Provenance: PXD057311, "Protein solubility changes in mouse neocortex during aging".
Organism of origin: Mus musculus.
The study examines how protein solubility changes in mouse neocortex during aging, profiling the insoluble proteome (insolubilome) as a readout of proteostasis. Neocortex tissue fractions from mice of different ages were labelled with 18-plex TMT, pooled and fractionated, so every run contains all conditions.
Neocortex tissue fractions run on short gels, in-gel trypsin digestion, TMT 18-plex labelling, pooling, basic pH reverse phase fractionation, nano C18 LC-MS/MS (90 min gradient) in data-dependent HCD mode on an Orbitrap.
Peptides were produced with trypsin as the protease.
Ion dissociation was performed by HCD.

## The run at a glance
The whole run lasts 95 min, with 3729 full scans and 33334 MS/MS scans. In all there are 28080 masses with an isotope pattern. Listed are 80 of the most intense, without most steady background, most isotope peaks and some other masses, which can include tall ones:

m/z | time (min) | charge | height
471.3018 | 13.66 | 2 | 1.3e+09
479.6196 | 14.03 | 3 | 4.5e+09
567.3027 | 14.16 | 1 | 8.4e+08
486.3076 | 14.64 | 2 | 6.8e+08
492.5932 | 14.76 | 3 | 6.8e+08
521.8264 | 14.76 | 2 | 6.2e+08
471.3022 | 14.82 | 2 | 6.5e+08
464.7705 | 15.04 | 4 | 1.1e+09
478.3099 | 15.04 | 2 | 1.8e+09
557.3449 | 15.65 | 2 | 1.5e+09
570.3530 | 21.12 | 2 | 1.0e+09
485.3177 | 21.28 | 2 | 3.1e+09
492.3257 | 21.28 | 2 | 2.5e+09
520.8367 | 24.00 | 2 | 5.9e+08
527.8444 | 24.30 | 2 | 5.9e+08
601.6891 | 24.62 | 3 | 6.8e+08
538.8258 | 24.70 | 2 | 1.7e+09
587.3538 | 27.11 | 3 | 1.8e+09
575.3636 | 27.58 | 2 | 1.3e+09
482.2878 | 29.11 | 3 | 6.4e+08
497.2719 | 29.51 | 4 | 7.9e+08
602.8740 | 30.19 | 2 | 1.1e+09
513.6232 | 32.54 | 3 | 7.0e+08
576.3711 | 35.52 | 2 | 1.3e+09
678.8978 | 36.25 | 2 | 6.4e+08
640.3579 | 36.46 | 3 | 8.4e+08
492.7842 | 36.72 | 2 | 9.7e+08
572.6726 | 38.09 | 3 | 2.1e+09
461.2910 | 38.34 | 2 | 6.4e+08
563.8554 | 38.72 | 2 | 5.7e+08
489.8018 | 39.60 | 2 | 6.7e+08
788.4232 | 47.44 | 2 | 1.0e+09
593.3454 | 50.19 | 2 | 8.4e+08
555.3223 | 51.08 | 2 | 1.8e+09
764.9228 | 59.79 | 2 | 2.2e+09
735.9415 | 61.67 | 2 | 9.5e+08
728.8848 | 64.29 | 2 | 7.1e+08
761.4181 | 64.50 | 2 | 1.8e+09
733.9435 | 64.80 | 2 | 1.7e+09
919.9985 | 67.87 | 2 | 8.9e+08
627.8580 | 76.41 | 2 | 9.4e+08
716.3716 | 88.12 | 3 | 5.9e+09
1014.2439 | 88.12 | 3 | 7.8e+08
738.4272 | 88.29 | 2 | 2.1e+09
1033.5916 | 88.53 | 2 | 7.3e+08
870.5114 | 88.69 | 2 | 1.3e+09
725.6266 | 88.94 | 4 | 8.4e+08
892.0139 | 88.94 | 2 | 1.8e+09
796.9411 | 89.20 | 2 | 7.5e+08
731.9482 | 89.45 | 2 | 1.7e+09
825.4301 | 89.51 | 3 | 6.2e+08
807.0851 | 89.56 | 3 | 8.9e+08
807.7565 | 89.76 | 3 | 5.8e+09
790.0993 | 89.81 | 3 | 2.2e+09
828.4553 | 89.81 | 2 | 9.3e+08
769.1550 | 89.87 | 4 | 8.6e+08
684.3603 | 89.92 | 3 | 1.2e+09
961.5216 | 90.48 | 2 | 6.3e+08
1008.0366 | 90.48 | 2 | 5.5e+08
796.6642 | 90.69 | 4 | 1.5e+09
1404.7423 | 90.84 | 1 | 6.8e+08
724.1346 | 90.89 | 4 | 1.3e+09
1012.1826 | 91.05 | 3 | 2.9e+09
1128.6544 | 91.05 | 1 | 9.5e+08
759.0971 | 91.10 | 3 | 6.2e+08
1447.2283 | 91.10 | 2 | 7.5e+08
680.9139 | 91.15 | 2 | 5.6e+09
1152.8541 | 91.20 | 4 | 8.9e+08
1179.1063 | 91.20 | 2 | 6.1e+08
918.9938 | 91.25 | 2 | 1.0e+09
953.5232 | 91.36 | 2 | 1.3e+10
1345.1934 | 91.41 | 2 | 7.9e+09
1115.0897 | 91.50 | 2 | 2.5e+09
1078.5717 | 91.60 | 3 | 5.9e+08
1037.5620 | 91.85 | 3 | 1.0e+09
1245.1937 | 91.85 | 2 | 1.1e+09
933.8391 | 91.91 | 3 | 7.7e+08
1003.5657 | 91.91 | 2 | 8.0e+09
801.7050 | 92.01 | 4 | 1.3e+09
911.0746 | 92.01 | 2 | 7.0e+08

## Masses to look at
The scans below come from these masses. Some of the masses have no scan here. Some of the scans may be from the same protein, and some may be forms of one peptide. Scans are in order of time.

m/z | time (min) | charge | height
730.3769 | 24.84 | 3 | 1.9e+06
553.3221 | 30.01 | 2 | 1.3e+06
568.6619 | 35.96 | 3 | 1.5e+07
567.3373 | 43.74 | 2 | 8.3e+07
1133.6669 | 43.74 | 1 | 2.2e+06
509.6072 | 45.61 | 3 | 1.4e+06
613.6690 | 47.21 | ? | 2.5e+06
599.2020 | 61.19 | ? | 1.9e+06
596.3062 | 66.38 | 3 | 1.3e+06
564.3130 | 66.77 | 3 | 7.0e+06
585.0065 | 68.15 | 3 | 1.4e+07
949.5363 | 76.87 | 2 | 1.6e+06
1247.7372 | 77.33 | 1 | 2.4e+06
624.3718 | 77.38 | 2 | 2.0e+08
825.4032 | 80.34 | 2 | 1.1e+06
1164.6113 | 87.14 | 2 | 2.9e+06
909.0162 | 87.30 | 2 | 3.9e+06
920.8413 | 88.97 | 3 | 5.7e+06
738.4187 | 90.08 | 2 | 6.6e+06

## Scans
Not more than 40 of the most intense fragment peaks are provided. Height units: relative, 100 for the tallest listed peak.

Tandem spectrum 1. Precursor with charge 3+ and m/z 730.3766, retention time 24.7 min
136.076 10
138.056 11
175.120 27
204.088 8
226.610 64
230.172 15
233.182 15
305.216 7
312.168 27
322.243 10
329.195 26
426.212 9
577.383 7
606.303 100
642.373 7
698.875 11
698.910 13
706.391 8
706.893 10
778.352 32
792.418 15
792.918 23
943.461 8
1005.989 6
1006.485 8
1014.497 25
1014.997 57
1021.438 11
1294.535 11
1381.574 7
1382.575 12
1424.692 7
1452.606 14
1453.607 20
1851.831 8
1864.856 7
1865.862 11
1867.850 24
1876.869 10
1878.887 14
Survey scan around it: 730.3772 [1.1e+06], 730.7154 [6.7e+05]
Ranking:
  (+304.21)-K(+304.21)ASGSENEGDYNPGR (confidence 99%)
From: DNA topoisomerase 2-beta (Top2b, Q64511)
Fragment assignments: 136.076 [immonium Y], 175.120 [y1], 305.216 [intact tag], 312.168 [y3-NH3], 329.195 [y3], 426.212 [y4-NH3], 606.303 [y5], 706.391 [b8^2], 706.893 [b8^2+i], 778.352 [y7], 792.418 [b10^2], 792.918 [b10^2+i], 1021.438 [y9], 1294.535 [y12], 1381.574 [y13], 1382.575 [y13+i], 1452.606 [y14], 1453.607 [y14+i]

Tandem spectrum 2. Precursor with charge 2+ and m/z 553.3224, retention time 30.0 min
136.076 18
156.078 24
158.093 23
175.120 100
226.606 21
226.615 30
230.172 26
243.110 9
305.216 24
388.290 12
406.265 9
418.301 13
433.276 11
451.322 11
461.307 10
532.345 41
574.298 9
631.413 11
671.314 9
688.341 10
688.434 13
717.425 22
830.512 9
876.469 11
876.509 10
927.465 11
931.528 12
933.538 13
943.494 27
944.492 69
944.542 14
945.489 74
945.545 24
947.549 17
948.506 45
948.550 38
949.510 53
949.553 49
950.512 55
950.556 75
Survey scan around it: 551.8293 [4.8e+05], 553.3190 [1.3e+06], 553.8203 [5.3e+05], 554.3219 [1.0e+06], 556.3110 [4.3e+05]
Ranking:
  (+304.21)-LNVGNER (confidence 98%)
From: Gigaxonin (Gan, Q8CA72)
Fragment assignments: 158.093 [y1-NH3], 175.120 [y1], 305.216 [intact tag], 418.301 [b1], 532.345 [b2], 574.298 [y5], 631.413 [b3], 671.314 [y6-NH3], 688.341 [y6], 688.434 [b4], 931.528 [b6]

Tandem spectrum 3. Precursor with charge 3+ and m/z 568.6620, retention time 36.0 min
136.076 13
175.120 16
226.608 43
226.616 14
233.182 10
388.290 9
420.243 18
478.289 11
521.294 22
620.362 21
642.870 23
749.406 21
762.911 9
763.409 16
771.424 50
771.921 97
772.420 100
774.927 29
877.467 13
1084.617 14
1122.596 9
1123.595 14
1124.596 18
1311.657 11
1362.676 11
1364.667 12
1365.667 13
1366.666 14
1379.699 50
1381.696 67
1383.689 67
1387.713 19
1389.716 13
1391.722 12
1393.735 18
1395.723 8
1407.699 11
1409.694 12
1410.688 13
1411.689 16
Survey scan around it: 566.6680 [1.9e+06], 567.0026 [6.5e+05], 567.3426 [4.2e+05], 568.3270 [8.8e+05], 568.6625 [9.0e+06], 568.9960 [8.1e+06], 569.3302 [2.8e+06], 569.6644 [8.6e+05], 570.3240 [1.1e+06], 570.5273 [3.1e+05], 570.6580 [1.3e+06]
Ranking:
  (+304.21)-DTVEQYK(+304.21)GR (confidence 99%)
From: Unconventional myosin-Id (Myo1d, Q5SYD0)
Fragment assignments: 136.076 [immonium Y], 175.120 [y1], 420.243 [b1], 478.289 [y5^2], 521.294 [b2], 620.362 [b3], 642.870 [y8^2], 749.406 [b4], 877.467 [b5], 1084.617 [y6]

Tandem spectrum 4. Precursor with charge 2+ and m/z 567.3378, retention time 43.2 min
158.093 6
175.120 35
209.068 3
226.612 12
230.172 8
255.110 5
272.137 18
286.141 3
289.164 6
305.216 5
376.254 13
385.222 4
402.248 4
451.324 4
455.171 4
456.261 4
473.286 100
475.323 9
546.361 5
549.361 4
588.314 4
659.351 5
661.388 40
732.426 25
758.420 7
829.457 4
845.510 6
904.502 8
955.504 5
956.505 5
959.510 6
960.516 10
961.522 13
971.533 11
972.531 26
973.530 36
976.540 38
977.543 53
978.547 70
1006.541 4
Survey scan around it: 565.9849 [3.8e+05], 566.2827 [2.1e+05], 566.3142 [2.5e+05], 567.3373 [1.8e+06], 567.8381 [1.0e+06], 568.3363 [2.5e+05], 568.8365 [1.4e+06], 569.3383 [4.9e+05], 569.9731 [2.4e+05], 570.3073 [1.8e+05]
Ranking:
  (+304.21)-AVADALNR (confidence 99%)
From: Microtubule-associated protein 6 (Map6, Q7TSJ2)
Fragment assignments: 158.093 [y1-NH3], 175.120 [y1], 272.137 [y2-NH3], 286.141 [VAD internal], 289.164 [y2], 305.216 [intact tag], 376.254 [b1], 385.222 [y3-NH3], 402.248 [y3], 456.261 [y4-NH3], 473.286 [y4], 475.323 [b2], 546.361 [b3], 588.314 [y5], 659.351 [y6], 661.388 [b4], 732.426 [b5], 758.420 [y7], 845.510 [b6]

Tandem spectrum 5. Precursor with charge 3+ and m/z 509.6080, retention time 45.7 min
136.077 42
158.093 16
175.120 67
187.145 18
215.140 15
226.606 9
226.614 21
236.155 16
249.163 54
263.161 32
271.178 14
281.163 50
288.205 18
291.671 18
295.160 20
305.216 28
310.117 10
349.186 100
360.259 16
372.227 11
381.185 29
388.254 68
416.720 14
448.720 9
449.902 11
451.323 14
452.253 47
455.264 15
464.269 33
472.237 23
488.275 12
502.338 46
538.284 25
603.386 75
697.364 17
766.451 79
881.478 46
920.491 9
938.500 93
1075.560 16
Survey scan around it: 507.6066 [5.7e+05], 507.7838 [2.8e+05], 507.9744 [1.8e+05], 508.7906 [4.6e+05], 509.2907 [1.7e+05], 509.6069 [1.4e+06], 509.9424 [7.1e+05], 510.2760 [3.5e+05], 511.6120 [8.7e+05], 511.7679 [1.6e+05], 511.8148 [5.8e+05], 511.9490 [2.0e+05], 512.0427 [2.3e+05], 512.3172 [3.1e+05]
Ranking:
  (+304.21)-M(+15.99)HGDYTLTLR (confidence 99%)
From: Phosphatidylinositol 3-kinase regulatory subunit alpha (Pik3r1, P26450)
Fragment assignments: 136.077 [immonium Y], 158.093 [y1-NH3], 175.120 [y1], 187.145 [TL-CO internal], 215.140 [TL internal], 271.178 [y2-NH3], 288.205 [y2], 295.160 [b2^2], 305.216 [intact tag], 310.117 [HGD internal], 372.227 [y3-NH3], 381.185 [b4^2], 452.253 [b1], 488.275 [parent-CH4SO^3], 502.338 [y4], 538.284 [y9^2], 603.386 [y5], 697.364 [b4-CH4SO], 766.451 [y6], 881.478 [y7], 920.491 [y8-H2O], 938.500 [y8], 1075.560 [y9]

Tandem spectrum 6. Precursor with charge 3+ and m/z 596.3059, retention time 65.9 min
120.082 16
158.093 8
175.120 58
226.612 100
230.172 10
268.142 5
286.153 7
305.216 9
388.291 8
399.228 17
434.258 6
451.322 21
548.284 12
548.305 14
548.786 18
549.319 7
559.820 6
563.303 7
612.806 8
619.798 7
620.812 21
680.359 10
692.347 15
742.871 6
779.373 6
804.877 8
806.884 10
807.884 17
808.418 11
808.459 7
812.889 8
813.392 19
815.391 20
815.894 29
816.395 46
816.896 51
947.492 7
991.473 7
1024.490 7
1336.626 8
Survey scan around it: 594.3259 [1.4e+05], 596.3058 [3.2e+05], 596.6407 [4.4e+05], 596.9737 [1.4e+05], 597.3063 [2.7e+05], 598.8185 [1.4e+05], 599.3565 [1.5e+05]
Ranking:
  (+304.21)-EEEMRQMFVQR (confidence 99%)
From: Septin-6 (Septin6, Q9R1T4)
Fragment assignments: 120.082 [immonium F], 158.093 [y1-NH3], 175.120 [y1], 286.153 [y2-NH3], 305.216 [intact tag], 434.258 [b1], 548.284 [y8^2], 549.319 [y4], 563.303 [b2], 612.806 [y9^2], 619.798 [b7^2], 680.359 [y5], 692.347 [b3], 742.871 [b9^2], 808.418 [y6], 947.492 [y7-NH3], 1336.626 [y10-NH3]

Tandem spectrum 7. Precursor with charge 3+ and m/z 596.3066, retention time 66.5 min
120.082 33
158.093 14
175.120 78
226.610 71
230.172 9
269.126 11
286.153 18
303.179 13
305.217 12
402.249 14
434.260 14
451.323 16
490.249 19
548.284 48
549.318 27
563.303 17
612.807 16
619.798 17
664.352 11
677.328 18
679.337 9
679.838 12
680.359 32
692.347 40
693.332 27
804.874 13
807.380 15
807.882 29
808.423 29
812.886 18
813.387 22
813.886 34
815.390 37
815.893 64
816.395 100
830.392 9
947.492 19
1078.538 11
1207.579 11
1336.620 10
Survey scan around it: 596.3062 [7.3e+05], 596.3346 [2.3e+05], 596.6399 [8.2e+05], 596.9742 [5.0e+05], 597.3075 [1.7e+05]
Same precursor as scan 6. Shared peaks include scan 6's b3, b7^2, y1, y4, y5, y6, y8^2 and y9^2.
Ranking:
  (+304.21)-EEEMRQMFVQR (confidence 99%)
From: Septin-6 (Septin6, Q9R1T4)
Fragment assignments: 120.082 [immonium F], 158.093 [y1-NH3], 175.120 [y1], 286.153 [y2-NH3], 303.179 [y2], 305.217 [intact tag], 402.249 [y3], 434.260 [b1], 490.249 [b5^2], 548.284 [y8^2], 549.318 [y4], 563.303 [b2], 612.807 [y9^2], 619.798 [b7^2], 664.352 [a3], 677.328 [y10^2], 680.359 [y5], 692.347 [b3], 693.332 [b8^2], 808.423 [y6], 947.492 [y7-NH3], 1078.538 [y8-NH3], 1207.579 [y9-NH3], 1336.620 [y10-NH3]

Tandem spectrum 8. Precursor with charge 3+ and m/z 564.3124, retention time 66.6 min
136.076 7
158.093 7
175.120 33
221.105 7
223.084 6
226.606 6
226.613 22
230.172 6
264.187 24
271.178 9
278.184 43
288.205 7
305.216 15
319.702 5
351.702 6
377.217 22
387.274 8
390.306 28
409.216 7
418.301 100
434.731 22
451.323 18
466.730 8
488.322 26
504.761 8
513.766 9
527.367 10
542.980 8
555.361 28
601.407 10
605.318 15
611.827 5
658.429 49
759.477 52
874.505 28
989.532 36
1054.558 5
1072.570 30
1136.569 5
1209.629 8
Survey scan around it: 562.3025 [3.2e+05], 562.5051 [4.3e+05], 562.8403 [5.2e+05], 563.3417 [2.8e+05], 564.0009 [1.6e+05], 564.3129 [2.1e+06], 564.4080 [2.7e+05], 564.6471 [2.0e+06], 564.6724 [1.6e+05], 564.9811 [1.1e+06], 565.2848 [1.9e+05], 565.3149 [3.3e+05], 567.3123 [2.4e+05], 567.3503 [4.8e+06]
Ranking:
  (+304.21)-IHM(+15.99)DDTGLTVLR (confidence 99%)
From: Protein unc-13 homolog A (Unc13a, Q4KUS2)
Fragment assignments: 158.093 [y1-NH3], 175.120 [y1], 271.178 [y2-NH3], 278.184 [b2^2], 288.205 [y2], 305.216 [intact tag], 351.702 [b3^2], 387.274 [y3], 390.306 [a1], 409.216 [b4^2], 418.301 [b1], 466.730 [b5^2], 488.322 [y4], 527.367 [a2], 542.980 [parent-CH4SO^3], 555.361 [b2], 601.407 [y5], 658.429 [y6], 759.477 [y7], 874.505 [y8], 989.532 [y9], 1072.570 [y10-CH4SO], 1136.569 [y10], 1209.629 [y11-CH4SO]

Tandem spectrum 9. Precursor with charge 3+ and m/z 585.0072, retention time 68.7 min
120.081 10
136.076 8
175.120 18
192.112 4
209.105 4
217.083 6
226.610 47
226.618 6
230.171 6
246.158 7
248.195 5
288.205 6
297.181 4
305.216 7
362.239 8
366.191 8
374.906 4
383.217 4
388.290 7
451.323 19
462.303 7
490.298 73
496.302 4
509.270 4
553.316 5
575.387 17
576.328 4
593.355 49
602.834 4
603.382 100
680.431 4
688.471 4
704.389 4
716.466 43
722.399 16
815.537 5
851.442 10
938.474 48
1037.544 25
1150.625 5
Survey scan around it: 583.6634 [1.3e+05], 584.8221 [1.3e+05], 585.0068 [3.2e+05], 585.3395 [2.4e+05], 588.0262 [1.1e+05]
Ranking:
  (+304.21)-GQLLVSEEPLHAR (confidence 99%)
From: Chondroitin sulfate proteoglycan 4 (Cspg4, Q8VHY0)
Fragment assignments: 175.120 [y1], 192.112 [y3^2], 209.105 [HA internal], 217.083 [SE internal], 246.158 [y2], 297.181 [y5^2], 305.216 [intact tag], 362.239 [b1], 366.191 [y3-NH3], 383.217 [y3], 462.303 [a2], 490.298 [b2], 496.302 [y4], 575.387 [a3], 576.328 [y5-NH3], 593.355 [y5], 603.382 [b3], 688.471 [a4], 704.389 [y6-H2O], 716.466 [b4], 722.399 [y6], 815.537 [b5], 851.442 [y7], 938.474 [y8], 1037.544 [y9], 1150.625 [y10]

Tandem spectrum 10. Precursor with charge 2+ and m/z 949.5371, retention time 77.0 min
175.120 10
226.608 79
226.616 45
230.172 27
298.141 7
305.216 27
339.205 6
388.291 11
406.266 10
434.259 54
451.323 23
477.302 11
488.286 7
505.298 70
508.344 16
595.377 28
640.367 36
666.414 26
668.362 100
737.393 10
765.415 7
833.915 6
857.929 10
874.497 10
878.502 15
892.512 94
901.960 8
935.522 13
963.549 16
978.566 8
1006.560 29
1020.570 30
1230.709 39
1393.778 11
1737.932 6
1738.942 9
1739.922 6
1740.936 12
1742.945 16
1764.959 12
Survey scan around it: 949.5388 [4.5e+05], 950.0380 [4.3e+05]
Ranking:
  (+304.21)-EAYPLGAPEASGK(+304.21) (confidence 99%)
From: G-protein coupled receptor 68 (Gpr68, Q8BFQ3)
Fragment assignments: 298.141 [APE internal], 305.216 [intact tag], 339.205 [PLGA internal], 406.266 [a1], 434.259 [b1], 451.323 [y1], 477.302 [a2], 505.298 [b2], 508.344 [y2], 595.377 [y3], 640.367 [a3], 666.414 [y4], 668.362 [b3], 765.415 [b4], 874.497 [y6-H2O], 878.502 [b5], 892.512 [y6], 935.522 [b6], 963.549 [y7], 978.566 [a7], 1006.560 [b7], 1020.570 [y8], 1230.709 [y10], 1393.778 [y11]

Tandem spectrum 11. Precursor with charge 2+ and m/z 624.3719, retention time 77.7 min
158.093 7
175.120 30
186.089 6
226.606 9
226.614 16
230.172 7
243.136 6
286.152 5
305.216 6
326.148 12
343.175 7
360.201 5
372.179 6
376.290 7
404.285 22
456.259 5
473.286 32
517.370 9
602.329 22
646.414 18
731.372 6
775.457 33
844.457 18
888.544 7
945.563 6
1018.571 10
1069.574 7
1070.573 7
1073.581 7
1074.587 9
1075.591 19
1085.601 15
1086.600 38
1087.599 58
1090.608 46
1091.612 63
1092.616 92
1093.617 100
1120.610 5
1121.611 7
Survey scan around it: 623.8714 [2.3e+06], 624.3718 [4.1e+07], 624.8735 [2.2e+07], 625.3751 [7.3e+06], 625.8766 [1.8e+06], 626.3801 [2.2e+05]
Ranking:
  (+304.21)-VLEELGQR (confidence 99%)
From: Heat shock protein 105 kDa (Hsph1, Q61699)
Fragment assignments: 158.093 [y1-NH3], 175.120 [y1], 286.152 [y2-NH3], 305.216 [intact tag], 343.175 [y3-NH3], 360.201 [y3], 372.179 [LEE internal], 376.290 [a1], 404.285 [b1], 456.259 [y4-NH3], 473.286 [y4], 517.370 [b2], 602.329 [y5], 646.414 [b3], 731.372 [y6], 775.457 [b4], 844.457 [y7], 888.544 [b5], 945.563 [b6]

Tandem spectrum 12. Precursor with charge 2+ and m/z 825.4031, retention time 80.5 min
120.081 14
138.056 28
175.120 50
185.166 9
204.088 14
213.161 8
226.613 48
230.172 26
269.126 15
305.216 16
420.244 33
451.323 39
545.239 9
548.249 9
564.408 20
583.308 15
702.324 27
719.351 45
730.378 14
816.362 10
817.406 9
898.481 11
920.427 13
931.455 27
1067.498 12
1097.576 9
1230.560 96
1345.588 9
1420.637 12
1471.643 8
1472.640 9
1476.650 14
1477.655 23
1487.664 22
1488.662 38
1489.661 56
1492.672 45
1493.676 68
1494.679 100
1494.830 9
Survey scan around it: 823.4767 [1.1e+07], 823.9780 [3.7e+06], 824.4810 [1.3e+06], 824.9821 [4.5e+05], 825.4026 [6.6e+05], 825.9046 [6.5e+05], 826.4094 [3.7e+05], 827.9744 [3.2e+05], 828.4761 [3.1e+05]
Ranking:
  (+304.21)-DYFSNPGNFER (confidence 99%)
From: RAB11-binding protein RELCH (Relch, Q148V7)
Fragment assignments: 120.081 [immonium F], 175.120 [y1], 269.126 [NPG internal], 305.216 [intact tag], 420.244 [b1], 545.239 [PGNFE internal], 548.249 [y4-NH3], 583.308 [b2], 702.324 [y6-NH3], 719.351 [y6], 730.378 [b3], 816.362 [y7-NH3], 817.406 [b4], 920.427 [y8], 931.455 [b5], 1067.498 [y9], 1230.560 [y10]

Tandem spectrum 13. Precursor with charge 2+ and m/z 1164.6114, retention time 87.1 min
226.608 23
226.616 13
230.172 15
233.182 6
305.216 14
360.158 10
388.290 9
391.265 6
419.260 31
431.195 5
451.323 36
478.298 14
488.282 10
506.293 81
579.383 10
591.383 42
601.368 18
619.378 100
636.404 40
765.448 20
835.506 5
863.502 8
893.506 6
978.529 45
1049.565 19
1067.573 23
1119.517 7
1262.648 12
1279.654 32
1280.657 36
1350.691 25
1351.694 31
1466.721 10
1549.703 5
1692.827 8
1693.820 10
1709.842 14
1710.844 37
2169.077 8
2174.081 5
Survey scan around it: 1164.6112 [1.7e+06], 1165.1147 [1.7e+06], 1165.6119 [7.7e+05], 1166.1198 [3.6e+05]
Ranking:
  (+304.21)-NSLPFDAPDSSQEGQK(+304.21) (confidence 99%)
From: Hyccin 2 (Hycc2, Q8C729)
Fragment assignments: 305.216 [intact tag], 360.158 [PFD internal], 391.265 [a1], 419.260 [b1], 431.195 [PFDA internal], 451.323 [y1], 478.298 [a2], 488.282 [b2-H2O], 506.293 [b2], 579.383 [y2], 591.383 [a3], 601.368 [b3-H2O], 619.378 [b3], 636.404 [y3], 765.448 [y4], 835.506 [a5], 863.502 [b5], 893.506 [y5], 978.529 [b6], 1049.565 [b7], 1067.573 [y7], 1279.654 [y9], 1280.657 [y9+i], 1350.691 [y10], 1351.694 [y10+i], 1692.827 [b13], 1693.820 [b13+i], 1709.842 [y13]

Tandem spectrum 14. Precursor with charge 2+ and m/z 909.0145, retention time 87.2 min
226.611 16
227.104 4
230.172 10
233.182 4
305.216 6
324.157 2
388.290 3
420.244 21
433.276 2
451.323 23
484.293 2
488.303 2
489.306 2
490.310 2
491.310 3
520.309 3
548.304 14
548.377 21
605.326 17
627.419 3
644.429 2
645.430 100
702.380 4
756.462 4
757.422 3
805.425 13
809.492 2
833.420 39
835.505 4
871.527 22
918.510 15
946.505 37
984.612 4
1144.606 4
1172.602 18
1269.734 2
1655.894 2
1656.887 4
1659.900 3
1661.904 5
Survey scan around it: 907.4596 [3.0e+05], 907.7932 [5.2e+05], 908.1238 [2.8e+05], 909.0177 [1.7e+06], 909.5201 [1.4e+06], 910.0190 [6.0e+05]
Ranking:
  (+304.21)-DQGPMLPEPPK(+304.21) (confidence 99%)
From: Microtubule-associated protein 6 (Map6, Q7TSJ2)
Fragment assignments: 227.104 [PE internal], 305.216 [intact tag], 324.157 [PEP internal], 420.244 [b1], 451.323 [y1], 484.293 [y6-NH3^2], 520.309 [a2], 548.304 [b2], 548.377 [y2], 605.326 [b3], 627.419 [y3-H2O], 645.430 [y3], 702.380 [b4], 756.462 [y4-H2O], 805.425 [a5], 833.420 [b5], 871.527 [y5], 918.510 [a6], 946.505 [b6], 984.612 [y6], 1144.606 [a8], 1172.602 [b8], 1269.734 [y9]

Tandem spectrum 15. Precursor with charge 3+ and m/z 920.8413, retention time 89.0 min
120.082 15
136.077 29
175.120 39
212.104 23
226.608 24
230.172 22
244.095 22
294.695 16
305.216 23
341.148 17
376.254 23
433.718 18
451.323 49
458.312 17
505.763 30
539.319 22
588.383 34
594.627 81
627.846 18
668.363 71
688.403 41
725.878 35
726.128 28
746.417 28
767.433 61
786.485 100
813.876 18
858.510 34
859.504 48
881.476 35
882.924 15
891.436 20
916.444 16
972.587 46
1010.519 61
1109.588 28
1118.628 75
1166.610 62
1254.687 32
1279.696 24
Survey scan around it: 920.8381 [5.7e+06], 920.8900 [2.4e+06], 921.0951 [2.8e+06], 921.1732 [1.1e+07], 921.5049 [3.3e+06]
Ranking:
  (+304.21)-AYEVNEVGILNPNEQPTHK(+304.21) (confidence 99%)
From: Translation factor Guf1, mitochondrial (Guf1, Q8C3X4)
Fragment assignments: 136.077 [immonium Y], 212.104 [NP internal], 244.095 [NE internal], 294.695 [y2^2], 305.216 [intact tag], 341.148 [PNE internal], 376.254 [b1], 451.323 [y1], 539.319 [b2], 588.383 [y2], 627.846 [y8^2], 668.363 [b3], 767.433 [b4], 786.485 [y4], 881.476 [b5], 1010.519 [b6], 1109.588 [b7], 1166.610 [b8], 1254.687 [y8], 1279.696 [b9]

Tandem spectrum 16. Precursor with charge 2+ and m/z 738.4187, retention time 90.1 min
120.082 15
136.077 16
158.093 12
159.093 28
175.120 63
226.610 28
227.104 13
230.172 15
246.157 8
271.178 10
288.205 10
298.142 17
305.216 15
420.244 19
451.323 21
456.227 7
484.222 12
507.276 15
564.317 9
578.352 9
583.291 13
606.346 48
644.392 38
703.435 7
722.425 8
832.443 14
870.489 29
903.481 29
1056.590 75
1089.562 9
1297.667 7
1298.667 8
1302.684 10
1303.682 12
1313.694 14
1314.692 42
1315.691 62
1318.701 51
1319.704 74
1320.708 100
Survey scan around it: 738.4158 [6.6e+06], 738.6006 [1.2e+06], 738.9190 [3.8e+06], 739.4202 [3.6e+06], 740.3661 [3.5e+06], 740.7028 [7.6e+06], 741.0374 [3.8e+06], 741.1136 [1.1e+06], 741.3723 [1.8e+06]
Ranking:
  (+304.21)-DSVPEAWVIR (confidence 99%)
From: Diacylglycerol kinase theta (Dgkq, Q6P5E8)
Fragment assignments: 158.093 [y1-NH3], 159.093 [immonium W], 175.120 [y1], 227.104 [PE internal], 271.178 [y2-NH3], 288.205 [y2], 298.142 [PEA internal], 305.216 [intact tag], 420.244 [b1], 484.222 [PEAW internal], 507.276 [b2], 578.352 [a3], 583.291 [PEAWV internal], 606.346 [b3], 644.392 [y5], 832.443 [b5], 870.489 [y7], 903.481 [b6], 1056.590 [y9], 1089.562 [b7]

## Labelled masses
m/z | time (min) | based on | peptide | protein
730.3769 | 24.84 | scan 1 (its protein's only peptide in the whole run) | (+304.21)-K(+304.21)ASGSENEGDYNPGR | Top2b (rests on one peptide)
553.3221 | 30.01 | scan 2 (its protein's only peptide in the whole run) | (+304.21)-LNVGNER | Gan (rests on one peptide)
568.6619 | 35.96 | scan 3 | (+304.21)-DTVEQYK(+304.21)GR | Myo1d
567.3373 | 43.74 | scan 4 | (+304.21)-AVADALNR | Map6
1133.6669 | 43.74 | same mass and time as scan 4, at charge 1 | (+304.21)-AVADALNR | Map6
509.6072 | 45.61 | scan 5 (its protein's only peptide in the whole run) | (+304.21)-M(+15.99)HGDYTLTLR | Pik3r1 (rests on one peptide)
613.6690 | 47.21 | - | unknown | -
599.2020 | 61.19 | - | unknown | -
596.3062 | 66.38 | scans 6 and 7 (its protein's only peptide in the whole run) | (+304.21)-EEEMRQMFVQR | Septin6 (rests on one peptide)
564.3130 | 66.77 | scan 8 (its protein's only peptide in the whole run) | (+304.21)-IHM(+15.99)DDTGLTVLR | Unc13a (rests on one peptide)
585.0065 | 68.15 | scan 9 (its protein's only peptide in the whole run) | (+304.21)-GQLLVSEEPLHAR | Cspg4 (rests on one peptide)
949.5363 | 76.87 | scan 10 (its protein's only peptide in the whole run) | (+304.21)-EAYPLGAPEASGK(+304.21) | Gpr68 (rests on one peptide)
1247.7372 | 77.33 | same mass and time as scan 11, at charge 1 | (+304.21)-VLEELGQR | Hsph1
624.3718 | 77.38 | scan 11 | (+304.21)-VLEELGQR | Hsph1
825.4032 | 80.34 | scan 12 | (+304.21)-DYFSNPGNFER | Relch
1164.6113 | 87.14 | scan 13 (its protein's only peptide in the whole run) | (+304.21)-NSLPFDAPDSSQEGQK(+304.21) | Hycc2 (rests on one peptide)
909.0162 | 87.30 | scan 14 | (+304.21)-DQGPMLPEPPK(+304.21) | Map6
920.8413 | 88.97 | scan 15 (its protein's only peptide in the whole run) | (+304.21)-AYEVNEVGILNPNEQPTHK(+304.21) | Guf1 (rests on one peptide)
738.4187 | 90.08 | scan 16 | (+304.21)-DSVPEAWVIR | Dgkq

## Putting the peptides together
- Scans 4 and 14: 2 peptides of Microtubule-associated protein 6 (Map6, Q7TSJ2). These scans cover residues 409-416 and 819-829 of its 906 residues.